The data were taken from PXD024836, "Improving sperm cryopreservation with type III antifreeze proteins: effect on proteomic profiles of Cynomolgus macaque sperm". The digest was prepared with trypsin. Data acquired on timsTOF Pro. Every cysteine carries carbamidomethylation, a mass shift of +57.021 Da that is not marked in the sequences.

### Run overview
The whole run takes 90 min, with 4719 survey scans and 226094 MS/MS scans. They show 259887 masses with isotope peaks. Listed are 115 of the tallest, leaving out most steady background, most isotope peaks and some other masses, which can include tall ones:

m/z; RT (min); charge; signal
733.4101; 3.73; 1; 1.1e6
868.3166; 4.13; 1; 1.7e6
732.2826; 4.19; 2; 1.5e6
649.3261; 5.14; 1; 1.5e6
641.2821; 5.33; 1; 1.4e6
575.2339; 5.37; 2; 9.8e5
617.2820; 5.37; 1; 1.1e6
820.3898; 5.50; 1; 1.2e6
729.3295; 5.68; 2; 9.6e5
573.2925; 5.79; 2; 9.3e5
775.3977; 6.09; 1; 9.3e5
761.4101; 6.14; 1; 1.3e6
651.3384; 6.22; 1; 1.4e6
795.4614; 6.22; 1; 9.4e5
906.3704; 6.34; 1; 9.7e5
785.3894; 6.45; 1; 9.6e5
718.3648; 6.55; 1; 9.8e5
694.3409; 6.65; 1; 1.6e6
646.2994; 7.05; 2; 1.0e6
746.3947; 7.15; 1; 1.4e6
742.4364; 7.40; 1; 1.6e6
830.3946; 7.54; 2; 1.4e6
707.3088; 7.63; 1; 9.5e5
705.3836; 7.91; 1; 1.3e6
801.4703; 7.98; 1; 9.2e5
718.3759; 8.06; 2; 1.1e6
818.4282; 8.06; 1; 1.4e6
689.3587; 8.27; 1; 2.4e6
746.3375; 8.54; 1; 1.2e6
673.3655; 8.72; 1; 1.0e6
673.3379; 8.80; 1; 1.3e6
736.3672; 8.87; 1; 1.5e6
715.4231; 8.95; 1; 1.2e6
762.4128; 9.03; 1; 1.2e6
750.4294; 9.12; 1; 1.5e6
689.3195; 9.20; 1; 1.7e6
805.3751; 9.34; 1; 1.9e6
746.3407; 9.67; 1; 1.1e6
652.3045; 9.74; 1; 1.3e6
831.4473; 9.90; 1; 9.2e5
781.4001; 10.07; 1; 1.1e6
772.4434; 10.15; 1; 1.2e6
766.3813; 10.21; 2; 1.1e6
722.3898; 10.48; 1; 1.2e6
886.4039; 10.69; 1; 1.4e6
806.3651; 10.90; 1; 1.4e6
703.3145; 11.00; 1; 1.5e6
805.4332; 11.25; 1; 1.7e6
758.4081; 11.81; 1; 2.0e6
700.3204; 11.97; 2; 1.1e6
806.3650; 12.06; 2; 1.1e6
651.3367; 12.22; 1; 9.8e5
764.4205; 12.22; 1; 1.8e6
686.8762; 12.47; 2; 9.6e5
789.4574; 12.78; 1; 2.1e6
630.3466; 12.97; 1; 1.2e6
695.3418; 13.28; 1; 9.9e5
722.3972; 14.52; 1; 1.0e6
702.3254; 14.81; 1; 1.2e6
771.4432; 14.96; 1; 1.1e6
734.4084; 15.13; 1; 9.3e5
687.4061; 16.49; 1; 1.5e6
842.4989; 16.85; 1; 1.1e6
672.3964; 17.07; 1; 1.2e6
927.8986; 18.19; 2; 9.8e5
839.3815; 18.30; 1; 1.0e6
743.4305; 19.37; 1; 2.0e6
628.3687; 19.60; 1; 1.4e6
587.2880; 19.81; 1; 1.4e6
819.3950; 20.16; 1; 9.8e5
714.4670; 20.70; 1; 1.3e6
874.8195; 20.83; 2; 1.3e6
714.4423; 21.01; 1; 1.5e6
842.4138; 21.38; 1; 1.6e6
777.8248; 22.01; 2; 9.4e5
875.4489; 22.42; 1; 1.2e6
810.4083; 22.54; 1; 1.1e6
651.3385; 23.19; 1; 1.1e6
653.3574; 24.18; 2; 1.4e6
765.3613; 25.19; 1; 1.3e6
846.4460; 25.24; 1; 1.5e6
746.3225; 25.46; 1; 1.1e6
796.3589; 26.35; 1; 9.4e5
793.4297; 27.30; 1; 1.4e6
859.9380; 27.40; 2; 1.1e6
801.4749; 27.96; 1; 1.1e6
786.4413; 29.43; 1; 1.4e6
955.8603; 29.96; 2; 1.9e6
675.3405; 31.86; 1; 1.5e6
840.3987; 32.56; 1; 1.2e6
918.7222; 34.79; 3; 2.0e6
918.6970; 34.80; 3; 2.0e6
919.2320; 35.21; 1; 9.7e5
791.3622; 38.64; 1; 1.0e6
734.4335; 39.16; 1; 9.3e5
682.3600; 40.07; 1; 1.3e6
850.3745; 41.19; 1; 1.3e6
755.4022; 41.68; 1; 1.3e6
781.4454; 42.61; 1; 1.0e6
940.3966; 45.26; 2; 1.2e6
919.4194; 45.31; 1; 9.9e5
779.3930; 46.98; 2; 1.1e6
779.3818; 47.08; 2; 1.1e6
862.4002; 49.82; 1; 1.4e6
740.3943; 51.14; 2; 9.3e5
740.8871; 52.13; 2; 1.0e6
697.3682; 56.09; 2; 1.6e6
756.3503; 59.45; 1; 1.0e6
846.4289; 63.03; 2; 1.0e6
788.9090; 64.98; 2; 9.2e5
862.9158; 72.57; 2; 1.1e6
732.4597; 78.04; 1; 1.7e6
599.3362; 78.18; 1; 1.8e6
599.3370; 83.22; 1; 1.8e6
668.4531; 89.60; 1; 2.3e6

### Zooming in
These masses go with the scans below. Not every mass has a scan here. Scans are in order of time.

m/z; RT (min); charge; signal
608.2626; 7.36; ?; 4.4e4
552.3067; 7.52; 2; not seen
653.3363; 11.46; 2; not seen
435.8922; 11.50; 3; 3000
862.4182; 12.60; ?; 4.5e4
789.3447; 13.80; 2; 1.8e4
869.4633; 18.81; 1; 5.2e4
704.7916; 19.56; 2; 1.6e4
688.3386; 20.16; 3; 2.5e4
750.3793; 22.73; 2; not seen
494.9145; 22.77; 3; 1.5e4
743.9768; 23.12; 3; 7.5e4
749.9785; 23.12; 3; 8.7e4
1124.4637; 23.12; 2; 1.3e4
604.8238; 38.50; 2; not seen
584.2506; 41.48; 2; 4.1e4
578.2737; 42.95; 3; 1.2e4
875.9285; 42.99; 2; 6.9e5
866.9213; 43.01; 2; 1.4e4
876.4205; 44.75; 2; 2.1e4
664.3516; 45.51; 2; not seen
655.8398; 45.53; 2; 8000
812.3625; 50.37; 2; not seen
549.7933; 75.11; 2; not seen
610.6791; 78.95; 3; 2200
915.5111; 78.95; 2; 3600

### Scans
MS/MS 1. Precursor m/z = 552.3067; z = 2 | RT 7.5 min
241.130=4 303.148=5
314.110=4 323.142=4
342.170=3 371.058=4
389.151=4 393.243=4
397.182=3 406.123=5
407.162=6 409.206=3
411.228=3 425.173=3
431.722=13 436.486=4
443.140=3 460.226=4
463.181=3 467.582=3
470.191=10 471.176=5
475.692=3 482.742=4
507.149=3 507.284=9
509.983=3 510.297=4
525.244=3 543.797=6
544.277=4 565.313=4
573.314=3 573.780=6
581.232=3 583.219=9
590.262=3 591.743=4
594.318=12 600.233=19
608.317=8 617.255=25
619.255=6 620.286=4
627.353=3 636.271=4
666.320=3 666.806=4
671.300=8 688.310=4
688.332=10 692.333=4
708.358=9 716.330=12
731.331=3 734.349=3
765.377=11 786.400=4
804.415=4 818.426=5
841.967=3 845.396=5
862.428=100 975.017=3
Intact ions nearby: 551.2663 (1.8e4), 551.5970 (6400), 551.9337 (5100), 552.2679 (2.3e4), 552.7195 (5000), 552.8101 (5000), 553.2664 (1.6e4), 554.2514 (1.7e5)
Sequences that fit:
1. KIPGNSNFVK, probability 99%
Assignments: 393.243: y3, 431.722: y8++, 470.191: internal-PGNSN, 507.284: y4, 510.297: b5, 543.797: parent-NH3++, 594.318: y5, 617.255: internal-PGNSNF, 708.358: y6, 765.377: y7, 845.396: y8-NH3, 862.428: y8

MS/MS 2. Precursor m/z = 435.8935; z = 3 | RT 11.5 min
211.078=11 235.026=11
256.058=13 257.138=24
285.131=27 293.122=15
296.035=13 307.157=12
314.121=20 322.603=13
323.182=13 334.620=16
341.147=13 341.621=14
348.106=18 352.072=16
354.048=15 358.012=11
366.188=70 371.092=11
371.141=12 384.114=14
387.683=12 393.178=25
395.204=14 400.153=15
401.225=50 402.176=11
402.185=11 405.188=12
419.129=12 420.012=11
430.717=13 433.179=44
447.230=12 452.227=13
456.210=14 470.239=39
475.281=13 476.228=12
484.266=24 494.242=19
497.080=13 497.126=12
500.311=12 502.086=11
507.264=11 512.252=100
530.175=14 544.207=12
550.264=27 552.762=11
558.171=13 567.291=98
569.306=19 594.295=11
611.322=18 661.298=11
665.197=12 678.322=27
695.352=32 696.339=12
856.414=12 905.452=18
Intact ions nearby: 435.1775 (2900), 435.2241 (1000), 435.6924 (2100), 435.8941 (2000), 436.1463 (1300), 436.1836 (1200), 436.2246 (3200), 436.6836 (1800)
Sequences that fit:
1. HFVQVQPSHAR, probability 99%
Assignments: 257.138: a2, 285.131: b2, 366.188: b3-H2O, 452.227: y4-H2O, 470.239: y4, 494.242: b4-H2O, 512.252: b4, 550.264: y5-NH3, 567.291: y5, 594.295: b5-NH3, 611.322: b5, 678.322: y6-NH3, 695.352: y6, 905.452: b8-H2O

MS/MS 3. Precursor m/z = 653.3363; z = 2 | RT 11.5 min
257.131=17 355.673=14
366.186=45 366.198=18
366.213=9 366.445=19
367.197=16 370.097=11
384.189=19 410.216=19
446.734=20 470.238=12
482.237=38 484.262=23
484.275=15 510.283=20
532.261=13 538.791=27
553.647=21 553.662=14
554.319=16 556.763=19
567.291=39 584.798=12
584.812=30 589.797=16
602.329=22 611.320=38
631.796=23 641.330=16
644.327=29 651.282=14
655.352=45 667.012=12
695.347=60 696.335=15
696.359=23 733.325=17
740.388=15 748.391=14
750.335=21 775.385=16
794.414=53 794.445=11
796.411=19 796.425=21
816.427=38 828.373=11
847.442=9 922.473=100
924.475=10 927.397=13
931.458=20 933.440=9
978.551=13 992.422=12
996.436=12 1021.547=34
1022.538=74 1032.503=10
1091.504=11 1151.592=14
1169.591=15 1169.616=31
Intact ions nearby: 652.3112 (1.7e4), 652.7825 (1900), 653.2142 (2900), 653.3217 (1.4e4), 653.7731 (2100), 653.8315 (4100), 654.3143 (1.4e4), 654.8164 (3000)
The same neutral mass as scan 2, at another charge and at about the same time. Shared peaks include scan 2's b5, y4, y5 and y6.
Sequences that fit:
1. HFVQVQPSHAR, probability 99%
Assignments: 366.186: y3-NH3, 470.238: y4, 567.291: y5, 584.812: y10++, 611.320: b5, 644.327: parent-H2O++, 695.347: y6, 794.414: y7, 922.473: y8, 1021.547: y9

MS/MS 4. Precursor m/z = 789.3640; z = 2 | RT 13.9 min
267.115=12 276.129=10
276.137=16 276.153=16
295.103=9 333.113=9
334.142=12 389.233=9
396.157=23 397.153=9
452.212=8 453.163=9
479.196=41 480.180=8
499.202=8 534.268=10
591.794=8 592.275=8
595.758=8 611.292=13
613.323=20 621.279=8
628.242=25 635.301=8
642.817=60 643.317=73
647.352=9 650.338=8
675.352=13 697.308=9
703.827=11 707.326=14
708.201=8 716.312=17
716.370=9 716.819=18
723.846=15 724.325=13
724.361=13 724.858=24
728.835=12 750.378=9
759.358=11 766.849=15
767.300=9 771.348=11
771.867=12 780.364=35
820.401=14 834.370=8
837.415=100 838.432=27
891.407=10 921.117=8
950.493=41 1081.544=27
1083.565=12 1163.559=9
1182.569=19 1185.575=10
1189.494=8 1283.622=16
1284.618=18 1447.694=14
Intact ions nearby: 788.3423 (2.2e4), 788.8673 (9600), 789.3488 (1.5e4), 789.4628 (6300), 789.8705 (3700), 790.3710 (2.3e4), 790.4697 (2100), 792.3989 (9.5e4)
Sequences that fit:
1. MYTTMLSHSHLEK, probability 99%
Assignments: 267.115: a2, 276.153: y2, 295.103: b2, 334.142: internal-TTM, 389.233: y3, 396.157: b3, 479.196: b4-H2O, 591.794: y10++, 613.323: y5, 628.242: b5, 707.326: b12-H2O++, 716.312: b12++, 716.819: b12++ M+1, 723.846: y12++, 750.378: y6, 780.364: parent-H2O++, 820.401: y7-NH3, 837.415: y7, 950.493: y8, 1081.544: y9, 1182.569: y10, 1189.494: b10, 1283.622: y11, 1284.618: y11 M+1

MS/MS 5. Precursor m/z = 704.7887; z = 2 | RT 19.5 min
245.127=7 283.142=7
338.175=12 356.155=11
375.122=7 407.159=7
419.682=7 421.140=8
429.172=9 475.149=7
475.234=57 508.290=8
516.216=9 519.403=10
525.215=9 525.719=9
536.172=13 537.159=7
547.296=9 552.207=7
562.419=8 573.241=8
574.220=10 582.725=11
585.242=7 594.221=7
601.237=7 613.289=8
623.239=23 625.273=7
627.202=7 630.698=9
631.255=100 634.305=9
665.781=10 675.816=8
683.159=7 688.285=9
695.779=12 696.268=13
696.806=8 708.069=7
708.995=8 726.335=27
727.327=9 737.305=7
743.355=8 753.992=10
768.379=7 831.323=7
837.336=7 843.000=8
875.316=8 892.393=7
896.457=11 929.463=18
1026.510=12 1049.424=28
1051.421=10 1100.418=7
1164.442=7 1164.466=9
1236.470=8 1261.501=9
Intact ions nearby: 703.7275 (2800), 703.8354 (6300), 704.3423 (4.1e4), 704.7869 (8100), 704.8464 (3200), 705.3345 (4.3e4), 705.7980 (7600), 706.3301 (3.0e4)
Sequences that fit:
1. FPDCYNHHYR, probability 99%
Assignments: 245.127: b2, 338.175: y2, 475.234: y3, 525.215: y7++, 525.719: y7++ M+1, 536.172: internal-PDCY, 574.220: y8-NH3++, 582.725: y8++, 631.255: y9++, 695.779: parent-H2O++, 696.268: parent-NH3++, 726.335: y5, 1049.424: y7, 1164.442: y8, 1261.501: y9

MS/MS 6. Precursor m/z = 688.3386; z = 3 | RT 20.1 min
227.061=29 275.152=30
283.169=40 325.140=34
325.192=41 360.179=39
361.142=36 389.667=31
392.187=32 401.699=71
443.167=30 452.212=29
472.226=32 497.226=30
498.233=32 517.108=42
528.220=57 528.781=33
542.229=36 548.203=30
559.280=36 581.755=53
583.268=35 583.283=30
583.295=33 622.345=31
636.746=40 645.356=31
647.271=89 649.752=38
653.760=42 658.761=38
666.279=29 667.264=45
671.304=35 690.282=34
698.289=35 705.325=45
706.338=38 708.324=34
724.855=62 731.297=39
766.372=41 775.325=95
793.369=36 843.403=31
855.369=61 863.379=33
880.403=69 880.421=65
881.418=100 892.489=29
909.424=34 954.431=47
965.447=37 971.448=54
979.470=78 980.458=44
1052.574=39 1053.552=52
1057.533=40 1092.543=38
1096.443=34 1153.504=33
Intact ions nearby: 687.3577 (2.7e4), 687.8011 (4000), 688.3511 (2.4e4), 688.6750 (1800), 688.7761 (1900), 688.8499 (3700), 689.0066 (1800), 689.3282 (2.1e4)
Sequences that fit:
1. [Carbamyl]-VQDKTCPVIVSSTAHYSK, probability 35%
2. other, probability 65%
Assignments: 497.226: b4-NH3, 583.295: b10-H2O++, 706.338: y6, 724.855: y13++, 766.372: y14-H2O++, 775.325: b6, 793.369: y7, 855.369: b7-NH3, 863.379: y8-NH3, 880.421: y8, 954.431: b8-NH3, 971.448: b8, 979.470: y9, 1092.543: y10

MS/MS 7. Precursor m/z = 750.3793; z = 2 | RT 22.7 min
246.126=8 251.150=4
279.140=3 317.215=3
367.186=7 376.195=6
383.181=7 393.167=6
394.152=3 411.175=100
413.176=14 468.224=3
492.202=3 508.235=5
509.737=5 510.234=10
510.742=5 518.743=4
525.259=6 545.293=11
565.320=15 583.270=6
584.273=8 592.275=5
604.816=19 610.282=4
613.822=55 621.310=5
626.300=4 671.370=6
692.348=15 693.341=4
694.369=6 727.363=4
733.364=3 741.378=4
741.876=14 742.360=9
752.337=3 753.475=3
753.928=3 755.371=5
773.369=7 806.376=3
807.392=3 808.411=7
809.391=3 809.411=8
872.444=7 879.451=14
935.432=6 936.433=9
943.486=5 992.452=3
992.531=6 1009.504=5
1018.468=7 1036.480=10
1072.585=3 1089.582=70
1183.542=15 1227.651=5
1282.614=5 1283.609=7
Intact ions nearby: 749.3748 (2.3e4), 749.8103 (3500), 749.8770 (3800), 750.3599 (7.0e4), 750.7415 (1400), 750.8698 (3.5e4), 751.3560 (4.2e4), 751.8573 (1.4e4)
Sequences that fit:
1. CLHPLANETFVAK, probability 99%
Assignments: 246.126: a2, 251.150: internal-LH, 317.215: y3, 383.181: a3, 393.167: b3-H2O, 411.175: b3, 468.224: b8++, 492.202: internal-NETF, 508.235: b4, 509.737: b9-H2O++, 510.234: b9-NH3++, 518.743: b9++, 525.259: internal-PLANE, 545.293: y10++, 583.270: b10-H2O++, 592.275: b10++, 604.816: y11-H2O++, 613.822: y11++, 621.310: b5, 692.348: b6, 694.369: y6, 741.378: parent-H2O++, 741.876: parent-NH3++, 808.411: y7, 879.451: y8, 935.432: b8, 992.531: y9, 1018.468: b9-H2O, 1036.480: b9, 1089.582: y10, 1183.542: b10, 1282.614: b11, 1283.609: b11 M+1

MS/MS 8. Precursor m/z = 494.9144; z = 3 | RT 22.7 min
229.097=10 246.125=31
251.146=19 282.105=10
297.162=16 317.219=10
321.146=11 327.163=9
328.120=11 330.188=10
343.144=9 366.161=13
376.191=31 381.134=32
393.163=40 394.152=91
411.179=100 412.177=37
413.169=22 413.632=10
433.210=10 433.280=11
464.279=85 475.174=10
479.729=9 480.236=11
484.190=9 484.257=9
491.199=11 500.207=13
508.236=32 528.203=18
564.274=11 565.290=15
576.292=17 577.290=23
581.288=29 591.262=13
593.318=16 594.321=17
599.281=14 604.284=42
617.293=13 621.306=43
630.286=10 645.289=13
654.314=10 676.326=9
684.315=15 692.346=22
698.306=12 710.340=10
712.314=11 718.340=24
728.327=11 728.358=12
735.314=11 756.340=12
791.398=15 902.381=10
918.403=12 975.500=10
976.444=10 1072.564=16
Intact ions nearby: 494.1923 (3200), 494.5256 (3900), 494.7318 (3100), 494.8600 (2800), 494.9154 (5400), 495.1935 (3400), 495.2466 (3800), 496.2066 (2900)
Compared with scan 7, this peptide measures about 17.02 Da lighter. Recurring here: that scan's b3, b4, b5, b6 and y3. Moved by the same mass: scan 7's b8 to 918.403, y7 to 791.398, y9 to 975.500, y10 to 1072.564.
Sequences that fit:
1. CLHPLAN[Ammonia-loss]ETFVAK, probability 70%
2. other, probability 30%
Assignments: 246.125: a2, 317.219: y3, 393.163: b3-H2O, 411.179: b3, 464.279: y4, 480.236: a4, 508.236: b4, 593.318: a5, 621.306: b5, 692.346: b6, 791.398: y7, 918.403: b8, 975.500: y9, 1072.564: y10

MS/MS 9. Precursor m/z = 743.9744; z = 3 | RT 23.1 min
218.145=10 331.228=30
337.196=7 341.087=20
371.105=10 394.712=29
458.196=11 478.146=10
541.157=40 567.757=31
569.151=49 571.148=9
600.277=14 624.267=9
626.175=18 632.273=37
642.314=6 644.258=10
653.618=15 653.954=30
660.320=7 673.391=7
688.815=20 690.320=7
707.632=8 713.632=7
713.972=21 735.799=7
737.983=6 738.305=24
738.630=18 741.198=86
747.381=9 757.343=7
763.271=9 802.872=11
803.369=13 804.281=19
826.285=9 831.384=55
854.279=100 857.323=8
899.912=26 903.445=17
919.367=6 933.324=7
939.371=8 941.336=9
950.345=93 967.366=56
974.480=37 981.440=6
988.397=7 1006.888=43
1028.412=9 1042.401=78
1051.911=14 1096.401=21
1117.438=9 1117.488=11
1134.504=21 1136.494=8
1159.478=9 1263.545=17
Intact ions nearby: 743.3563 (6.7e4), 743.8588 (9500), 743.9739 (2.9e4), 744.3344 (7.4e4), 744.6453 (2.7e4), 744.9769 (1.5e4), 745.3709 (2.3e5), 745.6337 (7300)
Sequences that fit:
1. [Glu->pyro-Glu]-ECCHGDLLECADDRADLAK, probability 90%
Assignments: 218.145: y2, 331.228: y3, 337.196: y6++, 371.105: b6++, 394.712: y7++, 458.196: internal-ADDR, 541.157: a4, 567.757: y10++, 569.151: b4, 600.277: y16+++, 626.175: b5, 632.273: y11++, 653.618: y17+++, 653.954: y17+++ M+1, 673.391: y6, 688.815: y12++, 738.305: parent-NH3+++, 741.198: b6, 802.872: y14++, 803.369: y14++ M+1, 826.285: a7, 831.384: y15++, 854.279: b7, 857.323: b14++, 899.912: y16++, 903.445: y8, 939.371: a8, 941.336: b16-H2O++, 950.345: b16++, 967.366: b8, 974.480: y9, 1006.888: b17++, 1042.401: b18++, 1096.401: b9, 1117.488: y10-NH3, 1134.504: y10, 1263.545: y11

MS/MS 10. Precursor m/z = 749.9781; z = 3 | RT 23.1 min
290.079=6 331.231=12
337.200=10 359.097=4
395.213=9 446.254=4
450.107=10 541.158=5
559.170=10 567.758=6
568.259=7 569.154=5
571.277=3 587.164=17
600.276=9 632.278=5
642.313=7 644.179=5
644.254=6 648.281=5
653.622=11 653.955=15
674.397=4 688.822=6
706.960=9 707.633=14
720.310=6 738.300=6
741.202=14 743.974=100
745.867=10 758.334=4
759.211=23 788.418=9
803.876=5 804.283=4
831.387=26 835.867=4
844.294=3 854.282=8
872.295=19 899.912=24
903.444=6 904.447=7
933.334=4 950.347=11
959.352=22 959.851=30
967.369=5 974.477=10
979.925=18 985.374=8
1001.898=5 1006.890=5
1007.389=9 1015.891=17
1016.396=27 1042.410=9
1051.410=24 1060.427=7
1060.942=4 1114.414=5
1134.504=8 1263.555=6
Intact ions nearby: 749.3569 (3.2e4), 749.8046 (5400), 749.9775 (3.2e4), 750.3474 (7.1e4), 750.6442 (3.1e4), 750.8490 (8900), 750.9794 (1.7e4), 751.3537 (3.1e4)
Relative to scan 9, the neutral mass is about 18.01 Da heavier. Shared peaks include scan 9's y10++, y11, y11++, y12++, y15++, y16++, y16+++ and y17+++. Shifted by that mass: scan 9's b4 to 587.164, b5 to 644.179, b6 to 759.211, b7 to 872.295, b8 to 985.374.
Sequences that fit:
1. ECCHGDLLECADDRADLAK, probability 99%
Assignments: 290.079: b2, 331.231: y3, 337.200: y6++, 446.254: y4, 450.107: b3, 559.170: a4, 567.758: y10++, 568.259: y10++ M+1, 569.154: b4-H2O, 587.164: b4, 600.276: y16+++, 632.278: y11++, 644.179: b5, 653.622: y17+++, 653.955: y17+++ M+1, 688.822: y12++, 706.960: y18+++, 741.202: b6-H2O, 743.974: parent-H2O+++, 759.211: b6, 788.418: y7, 831.387: y15++, 844.294: a7, 854.282: b7-H2O, 872.295: b7, 899.912: y16++, 903.444: y8, 904.447: y8 M+1, 950.347: b16-H2O++, 959.352: b16++, 959.851: b16++ M+1, 967.369: b8-H2O, 974.477: y9, 979.925: y17++, 985.374: b8, 1006.890: b17-H2O++, 1007.389: b17-NH3++, 1015.891: b17++, 1016.396: b17++ M+1, 1042.410: b18-H2O++, 1051.410: b18++, 1114.414: b9, 1134.504: y10, 1263.555: y11

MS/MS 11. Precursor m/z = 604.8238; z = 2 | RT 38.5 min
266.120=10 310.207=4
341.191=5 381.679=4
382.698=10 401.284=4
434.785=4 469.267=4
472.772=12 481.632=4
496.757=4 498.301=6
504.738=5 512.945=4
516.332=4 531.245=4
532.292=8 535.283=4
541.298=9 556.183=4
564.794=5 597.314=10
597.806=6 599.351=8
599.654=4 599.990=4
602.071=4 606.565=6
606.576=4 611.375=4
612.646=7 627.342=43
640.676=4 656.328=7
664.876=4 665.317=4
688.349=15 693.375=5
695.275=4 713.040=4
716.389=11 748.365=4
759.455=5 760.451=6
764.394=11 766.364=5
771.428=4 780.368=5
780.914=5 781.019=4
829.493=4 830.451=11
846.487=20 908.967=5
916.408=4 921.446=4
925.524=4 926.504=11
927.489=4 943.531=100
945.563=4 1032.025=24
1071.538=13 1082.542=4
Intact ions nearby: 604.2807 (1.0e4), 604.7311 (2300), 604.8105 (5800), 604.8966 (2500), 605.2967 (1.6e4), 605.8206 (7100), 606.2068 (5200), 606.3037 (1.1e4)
Sequences that fit:
1. AGHPSMNLLLR, probability 99%
Assignments: 266.120: b3, 401.284: y3, 532.292: y9-NH3++, 611.375: y5-NH3, 695.275: b7, 759.455: y6, 846.487: y7, 921.446: b9, 925.524: y8-H2O, 926.504: y8-NH3, 943.531: y8

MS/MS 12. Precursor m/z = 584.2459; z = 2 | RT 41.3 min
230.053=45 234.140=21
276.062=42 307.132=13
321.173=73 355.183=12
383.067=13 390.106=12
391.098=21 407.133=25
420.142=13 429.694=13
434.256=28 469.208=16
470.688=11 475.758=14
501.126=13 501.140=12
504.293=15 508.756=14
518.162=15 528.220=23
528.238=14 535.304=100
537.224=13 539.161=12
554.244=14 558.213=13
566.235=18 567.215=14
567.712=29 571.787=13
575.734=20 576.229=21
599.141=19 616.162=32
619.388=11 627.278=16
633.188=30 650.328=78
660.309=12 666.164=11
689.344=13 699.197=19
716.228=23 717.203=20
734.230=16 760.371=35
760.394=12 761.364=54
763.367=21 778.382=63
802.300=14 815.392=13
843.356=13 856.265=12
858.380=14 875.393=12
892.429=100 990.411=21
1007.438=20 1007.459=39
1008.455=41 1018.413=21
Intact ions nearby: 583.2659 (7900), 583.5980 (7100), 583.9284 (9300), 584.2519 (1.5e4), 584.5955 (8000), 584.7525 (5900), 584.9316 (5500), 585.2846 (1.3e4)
Sequences that fit:
1. CDNQDTISSK, probability 99%
Assignments: 234.140: y2, 276.062: b2, 321.173: y3, 390.106: b3, 434.256: y4, 501.140: b4-NH3, 518.162: b4, 535.304: y5, 575.734: parent-NH3++, 616.162: b5-NH3, 633.188: b5, 650.328: y6, 716.228: b6-H2O, 717.203: b6-NH3, 734.230: b6, 760.371: y7-H2O, 761.364: y7-NH3, 778.382: y7, 875.393: y8-NH3, 892.429: y8, 990.411: y9-NH3, 1007.459: y9, 1008.455: y9 M+1

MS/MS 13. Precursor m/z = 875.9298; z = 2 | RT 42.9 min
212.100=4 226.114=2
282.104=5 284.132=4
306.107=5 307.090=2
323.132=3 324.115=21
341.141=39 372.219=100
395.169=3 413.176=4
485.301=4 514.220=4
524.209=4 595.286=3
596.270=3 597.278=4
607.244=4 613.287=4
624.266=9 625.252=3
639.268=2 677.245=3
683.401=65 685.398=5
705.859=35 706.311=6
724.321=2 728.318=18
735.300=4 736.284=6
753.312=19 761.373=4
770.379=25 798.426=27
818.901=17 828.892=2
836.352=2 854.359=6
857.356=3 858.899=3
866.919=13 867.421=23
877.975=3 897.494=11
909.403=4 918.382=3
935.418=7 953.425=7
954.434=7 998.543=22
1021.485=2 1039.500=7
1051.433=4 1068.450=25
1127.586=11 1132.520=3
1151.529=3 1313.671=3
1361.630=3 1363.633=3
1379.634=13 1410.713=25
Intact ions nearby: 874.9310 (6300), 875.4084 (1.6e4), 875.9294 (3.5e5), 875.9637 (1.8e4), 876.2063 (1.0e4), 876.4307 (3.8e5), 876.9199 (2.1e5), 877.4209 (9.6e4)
Sequences that fit:
1. NPEPWETVDPTIPQK, probability 99%
Assignments: 212.100: b2, 226.114: internal-PQ, 323.132: b3-H2O, 324.115: b3-NH3, 341.141: b3, 372.219: y3, 395.169: internal-EPW-H2O, 413.176: internal-EPW, 485.301: y4, 514.220: internal-PWET, 607.244: b5-NH3, 613.287: internal-PWETV, 624.266: b5, 639.268: internal-PEPWE, 683.401: y6, 705.859: y12++, 728.318: internal-PWETVD, 735.300: b6-H2O, 736.284: b6-NH3, 753.312: b6, 761.373: y13-H2O++, 770.379: y13++, 798.426: y7, 818.901: y14++, 836.352: b7-H2O, 854.359: b7, 866.919: parent-H2O++, 867.421: parent-NH3++, 897.494: y8, 935.418: b8-H2O, 953.425: b8, 954.434: b8 M+1, 998.543: y9, 1051.433: b9-NH3, 1068.450: b9, 1127.586: y10, 1361.630: b12-H2O, 1379.634: b12, 1410.713: y12

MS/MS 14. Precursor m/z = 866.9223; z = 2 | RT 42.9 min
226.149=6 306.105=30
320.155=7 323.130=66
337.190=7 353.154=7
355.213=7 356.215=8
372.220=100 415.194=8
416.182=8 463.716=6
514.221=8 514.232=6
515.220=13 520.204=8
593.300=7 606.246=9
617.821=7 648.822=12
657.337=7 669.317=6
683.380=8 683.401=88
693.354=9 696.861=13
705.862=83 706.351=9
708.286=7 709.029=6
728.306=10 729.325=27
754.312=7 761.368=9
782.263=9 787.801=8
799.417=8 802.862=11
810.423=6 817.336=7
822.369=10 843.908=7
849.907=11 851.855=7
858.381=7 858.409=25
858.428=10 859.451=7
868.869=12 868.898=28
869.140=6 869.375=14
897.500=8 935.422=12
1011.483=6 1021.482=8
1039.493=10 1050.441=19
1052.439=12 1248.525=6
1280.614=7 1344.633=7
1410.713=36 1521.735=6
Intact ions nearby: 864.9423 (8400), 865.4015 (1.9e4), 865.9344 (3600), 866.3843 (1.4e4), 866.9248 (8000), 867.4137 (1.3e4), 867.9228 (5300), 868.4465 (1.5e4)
Compared with scan 13, the neutral mass is about 18.02 Da lighter. Shared peaks include scan 13's y3, y6, y8, y12 and y12++. Moved by the same mass, divided by the ion's charge: scan 13's b3 to 323.130, b8 to 935.422, b9 to 1050.441, y13++ to 761.368.
Sequences that fit:
1. NPE[Dehydrated]PWETVDPTIPQK, probability 90%
Assignments: 306.105: b3-NH3, 323.130: b3, 372.220: y3, 514.221: internal-PWET, 648.822: y11-NH3++, 657.337: y11++, 683.401: y6, 696.861: y12-H2O++, 705.862: y12++, 761.368: y13++, 858.409: parent-NH3++, 897.500: y8, 935.422: b8, 1050.441: b9, 1248.525: b11, 1344.633: b12-NH3, 1410.713: y12, 1521.735: y13

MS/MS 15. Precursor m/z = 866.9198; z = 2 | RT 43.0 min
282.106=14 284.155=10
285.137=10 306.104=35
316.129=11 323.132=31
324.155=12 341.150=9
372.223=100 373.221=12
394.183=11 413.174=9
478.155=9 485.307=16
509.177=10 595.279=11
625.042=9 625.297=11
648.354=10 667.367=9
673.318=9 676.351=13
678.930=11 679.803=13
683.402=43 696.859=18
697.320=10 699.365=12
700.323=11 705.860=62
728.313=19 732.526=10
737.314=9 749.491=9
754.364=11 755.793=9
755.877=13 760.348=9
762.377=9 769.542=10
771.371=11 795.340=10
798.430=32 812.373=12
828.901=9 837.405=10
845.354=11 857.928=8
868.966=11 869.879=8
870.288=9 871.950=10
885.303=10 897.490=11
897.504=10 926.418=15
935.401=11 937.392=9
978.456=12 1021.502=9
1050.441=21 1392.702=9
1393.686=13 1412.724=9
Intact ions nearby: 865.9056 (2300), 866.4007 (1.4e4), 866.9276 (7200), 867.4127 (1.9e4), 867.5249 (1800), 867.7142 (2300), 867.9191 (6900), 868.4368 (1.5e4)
Sequences that fit:
1. NPEPWET[Dehydrated]VDPTIPQK, probability 20%
2. NPEPWE[Dehydrated]TVDPTIPQK, probability 10%
3. NPE[Dehydrated]PWETVDPTIPQK, probability 10%
4. other, probability 60%
Assignments for the leading candidate: 323.132: b3-H2O, 324.155: internal-PEP, 341.150: b3, 372.223: y3, 485.307: y4, 683.402: y6, 696.859: y12++, 798.430: y7, 857.928: parent-H2O++, 897.504: y8, 1050.441: b9, 1392.702: y12

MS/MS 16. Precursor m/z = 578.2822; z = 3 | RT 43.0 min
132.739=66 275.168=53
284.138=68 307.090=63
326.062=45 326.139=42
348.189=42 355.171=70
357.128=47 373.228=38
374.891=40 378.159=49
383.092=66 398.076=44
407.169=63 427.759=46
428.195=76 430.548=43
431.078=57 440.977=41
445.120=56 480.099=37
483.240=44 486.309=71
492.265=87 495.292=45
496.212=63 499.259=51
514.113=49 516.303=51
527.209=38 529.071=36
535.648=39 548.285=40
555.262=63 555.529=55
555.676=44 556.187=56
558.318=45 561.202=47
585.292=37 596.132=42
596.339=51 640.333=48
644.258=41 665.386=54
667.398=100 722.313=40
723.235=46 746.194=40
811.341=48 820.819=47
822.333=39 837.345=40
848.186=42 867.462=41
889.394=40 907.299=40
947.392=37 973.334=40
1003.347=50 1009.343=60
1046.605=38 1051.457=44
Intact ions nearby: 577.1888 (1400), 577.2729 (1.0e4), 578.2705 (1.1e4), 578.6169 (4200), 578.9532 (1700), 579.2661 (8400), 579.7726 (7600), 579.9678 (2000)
Sequences that fit: unassigned

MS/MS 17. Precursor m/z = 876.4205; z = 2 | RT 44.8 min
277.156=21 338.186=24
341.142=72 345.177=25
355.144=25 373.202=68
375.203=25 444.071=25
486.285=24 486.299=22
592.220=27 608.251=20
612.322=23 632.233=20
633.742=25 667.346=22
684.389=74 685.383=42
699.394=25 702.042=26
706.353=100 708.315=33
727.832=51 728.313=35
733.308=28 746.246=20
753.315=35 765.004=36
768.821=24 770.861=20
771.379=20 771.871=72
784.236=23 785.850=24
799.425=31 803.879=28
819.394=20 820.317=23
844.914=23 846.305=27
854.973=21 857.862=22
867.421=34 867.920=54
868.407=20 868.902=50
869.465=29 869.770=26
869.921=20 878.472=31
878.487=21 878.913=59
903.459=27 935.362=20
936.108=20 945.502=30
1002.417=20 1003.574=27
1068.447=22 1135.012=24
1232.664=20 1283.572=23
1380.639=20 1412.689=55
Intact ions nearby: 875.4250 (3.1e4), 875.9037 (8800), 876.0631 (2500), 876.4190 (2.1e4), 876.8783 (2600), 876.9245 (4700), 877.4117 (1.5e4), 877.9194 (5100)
Compared with scan 13, this peptide measures about 0.98 Da heavier. Shared peaks include that scan's b3, b6 and b9. Moved by the same mass, divided by the ion's charge: that scan's y3 to 373.202, y6 to 684.389, y7 to 799.425, y12++ to 706.353, y13++ to 770.861.
Sequences that fit:
1. NPEPWETVDPTIPQ[Deamidated]K, probability 75%
2. other, probability 25%
Assignments: 341.142: b3, 373.202: y3, 486.299: y4, 684.389: y6, 706.353: y12++, 753.315: b6, 770.861: y13++, 799.425: y7, 819.394: y14++, 867.421: parent-H2O++, 867.920: parent-NH3++, 1068.447: b9

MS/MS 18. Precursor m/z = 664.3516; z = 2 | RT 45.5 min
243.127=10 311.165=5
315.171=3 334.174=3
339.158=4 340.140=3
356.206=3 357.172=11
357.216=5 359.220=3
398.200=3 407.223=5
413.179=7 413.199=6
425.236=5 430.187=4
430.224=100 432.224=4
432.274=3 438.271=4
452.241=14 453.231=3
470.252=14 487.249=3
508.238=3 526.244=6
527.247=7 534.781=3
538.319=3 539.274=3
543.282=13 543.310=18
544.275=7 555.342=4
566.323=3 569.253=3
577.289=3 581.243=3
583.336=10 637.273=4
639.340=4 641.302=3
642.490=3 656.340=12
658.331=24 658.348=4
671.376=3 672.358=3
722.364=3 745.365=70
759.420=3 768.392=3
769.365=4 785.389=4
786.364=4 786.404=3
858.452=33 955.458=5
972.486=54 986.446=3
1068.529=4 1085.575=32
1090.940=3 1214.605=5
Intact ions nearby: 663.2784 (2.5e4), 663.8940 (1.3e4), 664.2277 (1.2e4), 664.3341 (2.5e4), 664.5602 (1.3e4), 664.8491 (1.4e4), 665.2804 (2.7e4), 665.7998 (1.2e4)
Sequences that fit:
1. IEINLSDIPEGK, probability 99%
Assignments: 243.127: b2, 315.171: y3-H2O, 356.206: b3, 357.172: internal-EIN, 413.199: y4-NH3, 430.187: internal-NLSD, 430.224: y4, 452.241: b4-H2O, 453.231: b4-NH3, 470.252: b4, 534.781: y10-NH3++, 543.282: y10++, 543.310: y5, 555.342: a5, 566.323: b5-NH3, 583.336: b5, 641.302: y6-NH3, 658.348: y6, 745.365: y7, 785.389: b7, 858.452: y8, 955.458: y9-NH3, 972.486: y9, 1068.529: y10-NH3, 1085.575: y10, 1214.605: y11

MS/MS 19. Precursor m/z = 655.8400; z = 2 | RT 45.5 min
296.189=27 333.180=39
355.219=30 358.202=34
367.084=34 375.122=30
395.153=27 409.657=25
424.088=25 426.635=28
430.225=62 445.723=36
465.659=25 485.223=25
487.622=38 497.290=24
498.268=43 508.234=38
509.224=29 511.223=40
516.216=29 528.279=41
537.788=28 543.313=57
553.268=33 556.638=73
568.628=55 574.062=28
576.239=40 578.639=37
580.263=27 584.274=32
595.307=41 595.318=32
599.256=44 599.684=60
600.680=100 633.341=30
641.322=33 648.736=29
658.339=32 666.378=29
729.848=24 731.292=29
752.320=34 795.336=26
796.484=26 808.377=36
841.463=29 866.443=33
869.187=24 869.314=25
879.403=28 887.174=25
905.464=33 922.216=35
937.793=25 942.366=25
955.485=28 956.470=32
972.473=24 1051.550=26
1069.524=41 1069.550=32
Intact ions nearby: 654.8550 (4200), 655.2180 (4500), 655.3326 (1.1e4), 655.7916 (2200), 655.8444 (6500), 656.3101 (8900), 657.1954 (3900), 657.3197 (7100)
Sequences that fit:
1. IEIN[Ammonia-loss]LSDIPEGK, probability 35%
2. other, probability 65%
Assignments: 333.180: y3, 430.225: y4, 543.313: y5, 641.322: y6-NH3, 658.339: y6, 955.485: y9, 1051.550: y10-NH3

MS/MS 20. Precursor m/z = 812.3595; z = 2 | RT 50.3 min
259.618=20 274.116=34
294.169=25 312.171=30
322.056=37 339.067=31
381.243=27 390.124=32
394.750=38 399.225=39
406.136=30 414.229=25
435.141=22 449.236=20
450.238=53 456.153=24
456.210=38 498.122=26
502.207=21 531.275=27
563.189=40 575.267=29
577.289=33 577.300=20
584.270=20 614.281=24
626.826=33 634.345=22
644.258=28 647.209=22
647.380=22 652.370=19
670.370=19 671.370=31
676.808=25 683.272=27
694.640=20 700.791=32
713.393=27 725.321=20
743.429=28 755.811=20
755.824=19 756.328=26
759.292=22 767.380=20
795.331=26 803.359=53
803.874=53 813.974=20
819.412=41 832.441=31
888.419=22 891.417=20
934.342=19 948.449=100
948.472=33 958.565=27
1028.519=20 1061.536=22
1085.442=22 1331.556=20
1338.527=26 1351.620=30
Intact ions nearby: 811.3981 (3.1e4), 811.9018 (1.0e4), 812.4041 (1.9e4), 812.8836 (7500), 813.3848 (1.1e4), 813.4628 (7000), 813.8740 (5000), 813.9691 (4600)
Sequences that fit:
1. LCCELEELQHHR, probability 99%
Assignments: 274.116: b2, 312.171: y2, 449.236: y3, 531.275: y8++, 563.189: b4, 577.300: y4, 725.321: b11++, 755.824: y11++, 756.328: y11++ M+1, 803.359: parent-H2O++, 803.874: parent-NH3++, 819.412: y6, 934.342: b7, 948.472: y7, 1061.536: y8

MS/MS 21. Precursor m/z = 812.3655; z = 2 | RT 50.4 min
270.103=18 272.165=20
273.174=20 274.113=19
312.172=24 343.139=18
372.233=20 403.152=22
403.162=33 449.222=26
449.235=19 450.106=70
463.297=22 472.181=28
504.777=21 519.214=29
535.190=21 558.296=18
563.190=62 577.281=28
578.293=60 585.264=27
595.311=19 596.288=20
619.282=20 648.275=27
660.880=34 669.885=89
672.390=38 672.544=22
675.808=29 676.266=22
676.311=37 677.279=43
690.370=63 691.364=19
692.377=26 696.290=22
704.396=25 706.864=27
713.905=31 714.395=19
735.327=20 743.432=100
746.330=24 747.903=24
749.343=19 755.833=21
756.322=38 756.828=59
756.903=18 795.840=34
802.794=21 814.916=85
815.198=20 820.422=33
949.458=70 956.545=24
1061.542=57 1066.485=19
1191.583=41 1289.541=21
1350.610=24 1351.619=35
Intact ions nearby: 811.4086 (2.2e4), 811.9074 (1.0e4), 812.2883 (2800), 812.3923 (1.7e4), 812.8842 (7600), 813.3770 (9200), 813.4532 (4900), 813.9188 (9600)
The same precursor as scan 20 and at about the same time. Shared peaks include scan 20's b4, y2, y3, y8 and y11++.
Sequences that fit:
1. LCCELEELQHHR, probability 99%
Assignments: 312.172: y2, 449.235: y3, 563.190: b4, 577.281: y4, 648.275: b10-NH3++, 675.808: y10++, 676.266: b5, 676.311: y10++ M+1, 690.370: y5, 755.833: y11++, 1061.542: y8, 1350.610: y10, 1351.619: y10 M+1

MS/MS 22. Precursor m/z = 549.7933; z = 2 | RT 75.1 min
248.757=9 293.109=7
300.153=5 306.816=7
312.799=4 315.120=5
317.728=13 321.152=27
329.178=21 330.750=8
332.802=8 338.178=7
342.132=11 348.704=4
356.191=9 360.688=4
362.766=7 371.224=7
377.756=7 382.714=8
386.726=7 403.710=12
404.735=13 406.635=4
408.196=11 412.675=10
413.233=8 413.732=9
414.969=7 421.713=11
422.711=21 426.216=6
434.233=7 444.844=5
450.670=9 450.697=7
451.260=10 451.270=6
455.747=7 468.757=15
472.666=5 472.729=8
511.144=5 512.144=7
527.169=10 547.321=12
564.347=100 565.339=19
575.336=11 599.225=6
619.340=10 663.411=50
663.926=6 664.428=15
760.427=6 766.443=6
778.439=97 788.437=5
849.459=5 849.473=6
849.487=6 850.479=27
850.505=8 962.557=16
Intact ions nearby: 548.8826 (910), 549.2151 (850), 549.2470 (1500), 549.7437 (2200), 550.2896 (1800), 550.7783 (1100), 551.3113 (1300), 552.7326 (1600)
Sequences that fit: unassigned

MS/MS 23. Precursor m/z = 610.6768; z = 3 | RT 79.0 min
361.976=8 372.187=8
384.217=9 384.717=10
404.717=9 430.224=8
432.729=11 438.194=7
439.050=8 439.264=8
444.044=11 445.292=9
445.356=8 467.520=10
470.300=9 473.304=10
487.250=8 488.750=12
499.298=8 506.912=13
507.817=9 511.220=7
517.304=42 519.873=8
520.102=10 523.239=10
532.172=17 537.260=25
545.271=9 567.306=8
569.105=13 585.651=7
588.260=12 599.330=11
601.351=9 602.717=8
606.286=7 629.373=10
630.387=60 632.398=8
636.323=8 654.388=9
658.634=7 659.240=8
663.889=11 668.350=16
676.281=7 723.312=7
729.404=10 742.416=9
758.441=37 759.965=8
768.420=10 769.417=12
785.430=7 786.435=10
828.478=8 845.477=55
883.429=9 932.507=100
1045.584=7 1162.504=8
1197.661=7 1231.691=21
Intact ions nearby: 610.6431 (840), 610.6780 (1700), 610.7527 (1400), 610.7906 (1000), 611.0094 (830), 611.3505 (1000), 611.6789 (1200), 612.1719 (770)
Sequences that fit:
1. IDASVLSVISSQIQTIR, probability 90%
Assignments: 499.298: y4-H2O, 517.304: y4, 599.330: b6, 630.387: y5, 663.889: y12-H2O++, 668.350: b7-H2O, 758.441: y6, 785.430: b8, 845.477: y7, 932.507: y8, 1045.584: y9, 1231.691: y11

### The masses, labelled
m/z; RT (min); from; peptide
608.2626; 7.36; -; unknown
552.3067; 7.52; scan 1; KIPGNSNFVK
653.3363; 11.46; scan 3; HFVQVQPSHAR
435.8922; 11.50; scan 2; HFVQVQPSHAR
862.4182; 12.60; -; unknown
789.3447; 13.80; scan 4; MYTTMLSHSHLEK
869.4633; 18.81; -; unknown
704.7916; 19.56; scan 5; FPDCYNHHYR
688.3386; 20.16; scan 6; [Carbamyl]-VQDKTCPVIVSSTAHYSK (only a guess)
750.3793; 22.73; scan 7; CLHPLANETFVAK
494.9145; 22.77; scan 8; CLHPLAN[Ammonia-loss]ETFVAK (uncertain)
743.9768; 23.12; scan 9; [Glu->pyro-Glu]-ECCHGDLLECADDRADLAK
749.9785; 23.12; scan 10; ECCHGDLLECADDRADLAK
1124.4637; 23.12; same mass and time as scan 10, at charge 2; ECCHGDLLECADDRADLAK
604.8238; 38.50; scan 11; AGHPSMNLLLR
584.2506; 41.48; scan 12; CDNQDTISSK
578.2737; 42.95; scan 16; unknown
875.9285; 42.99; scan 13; NPEPWETVDPTIPQK
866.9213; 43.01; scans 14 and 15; NPE[Dehydrated]PWETVDPTIPQK
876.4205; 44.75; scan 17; NPEPWETVDPTIPQ[Deamidated]K (uncertain)
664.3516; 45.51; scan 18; IEINLSDIPEGK
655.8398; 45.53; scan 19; IEIN[Ammonia-loss]LSDIPEGK (only a guess)
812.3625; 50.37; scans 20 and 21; LCCELEELQHHR
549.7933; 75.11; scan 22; unknown
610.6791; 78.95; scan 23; IDASVLSVISSQIQTIR
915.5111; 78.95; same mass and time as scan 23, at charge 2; IDASVLSVISSQIQTIR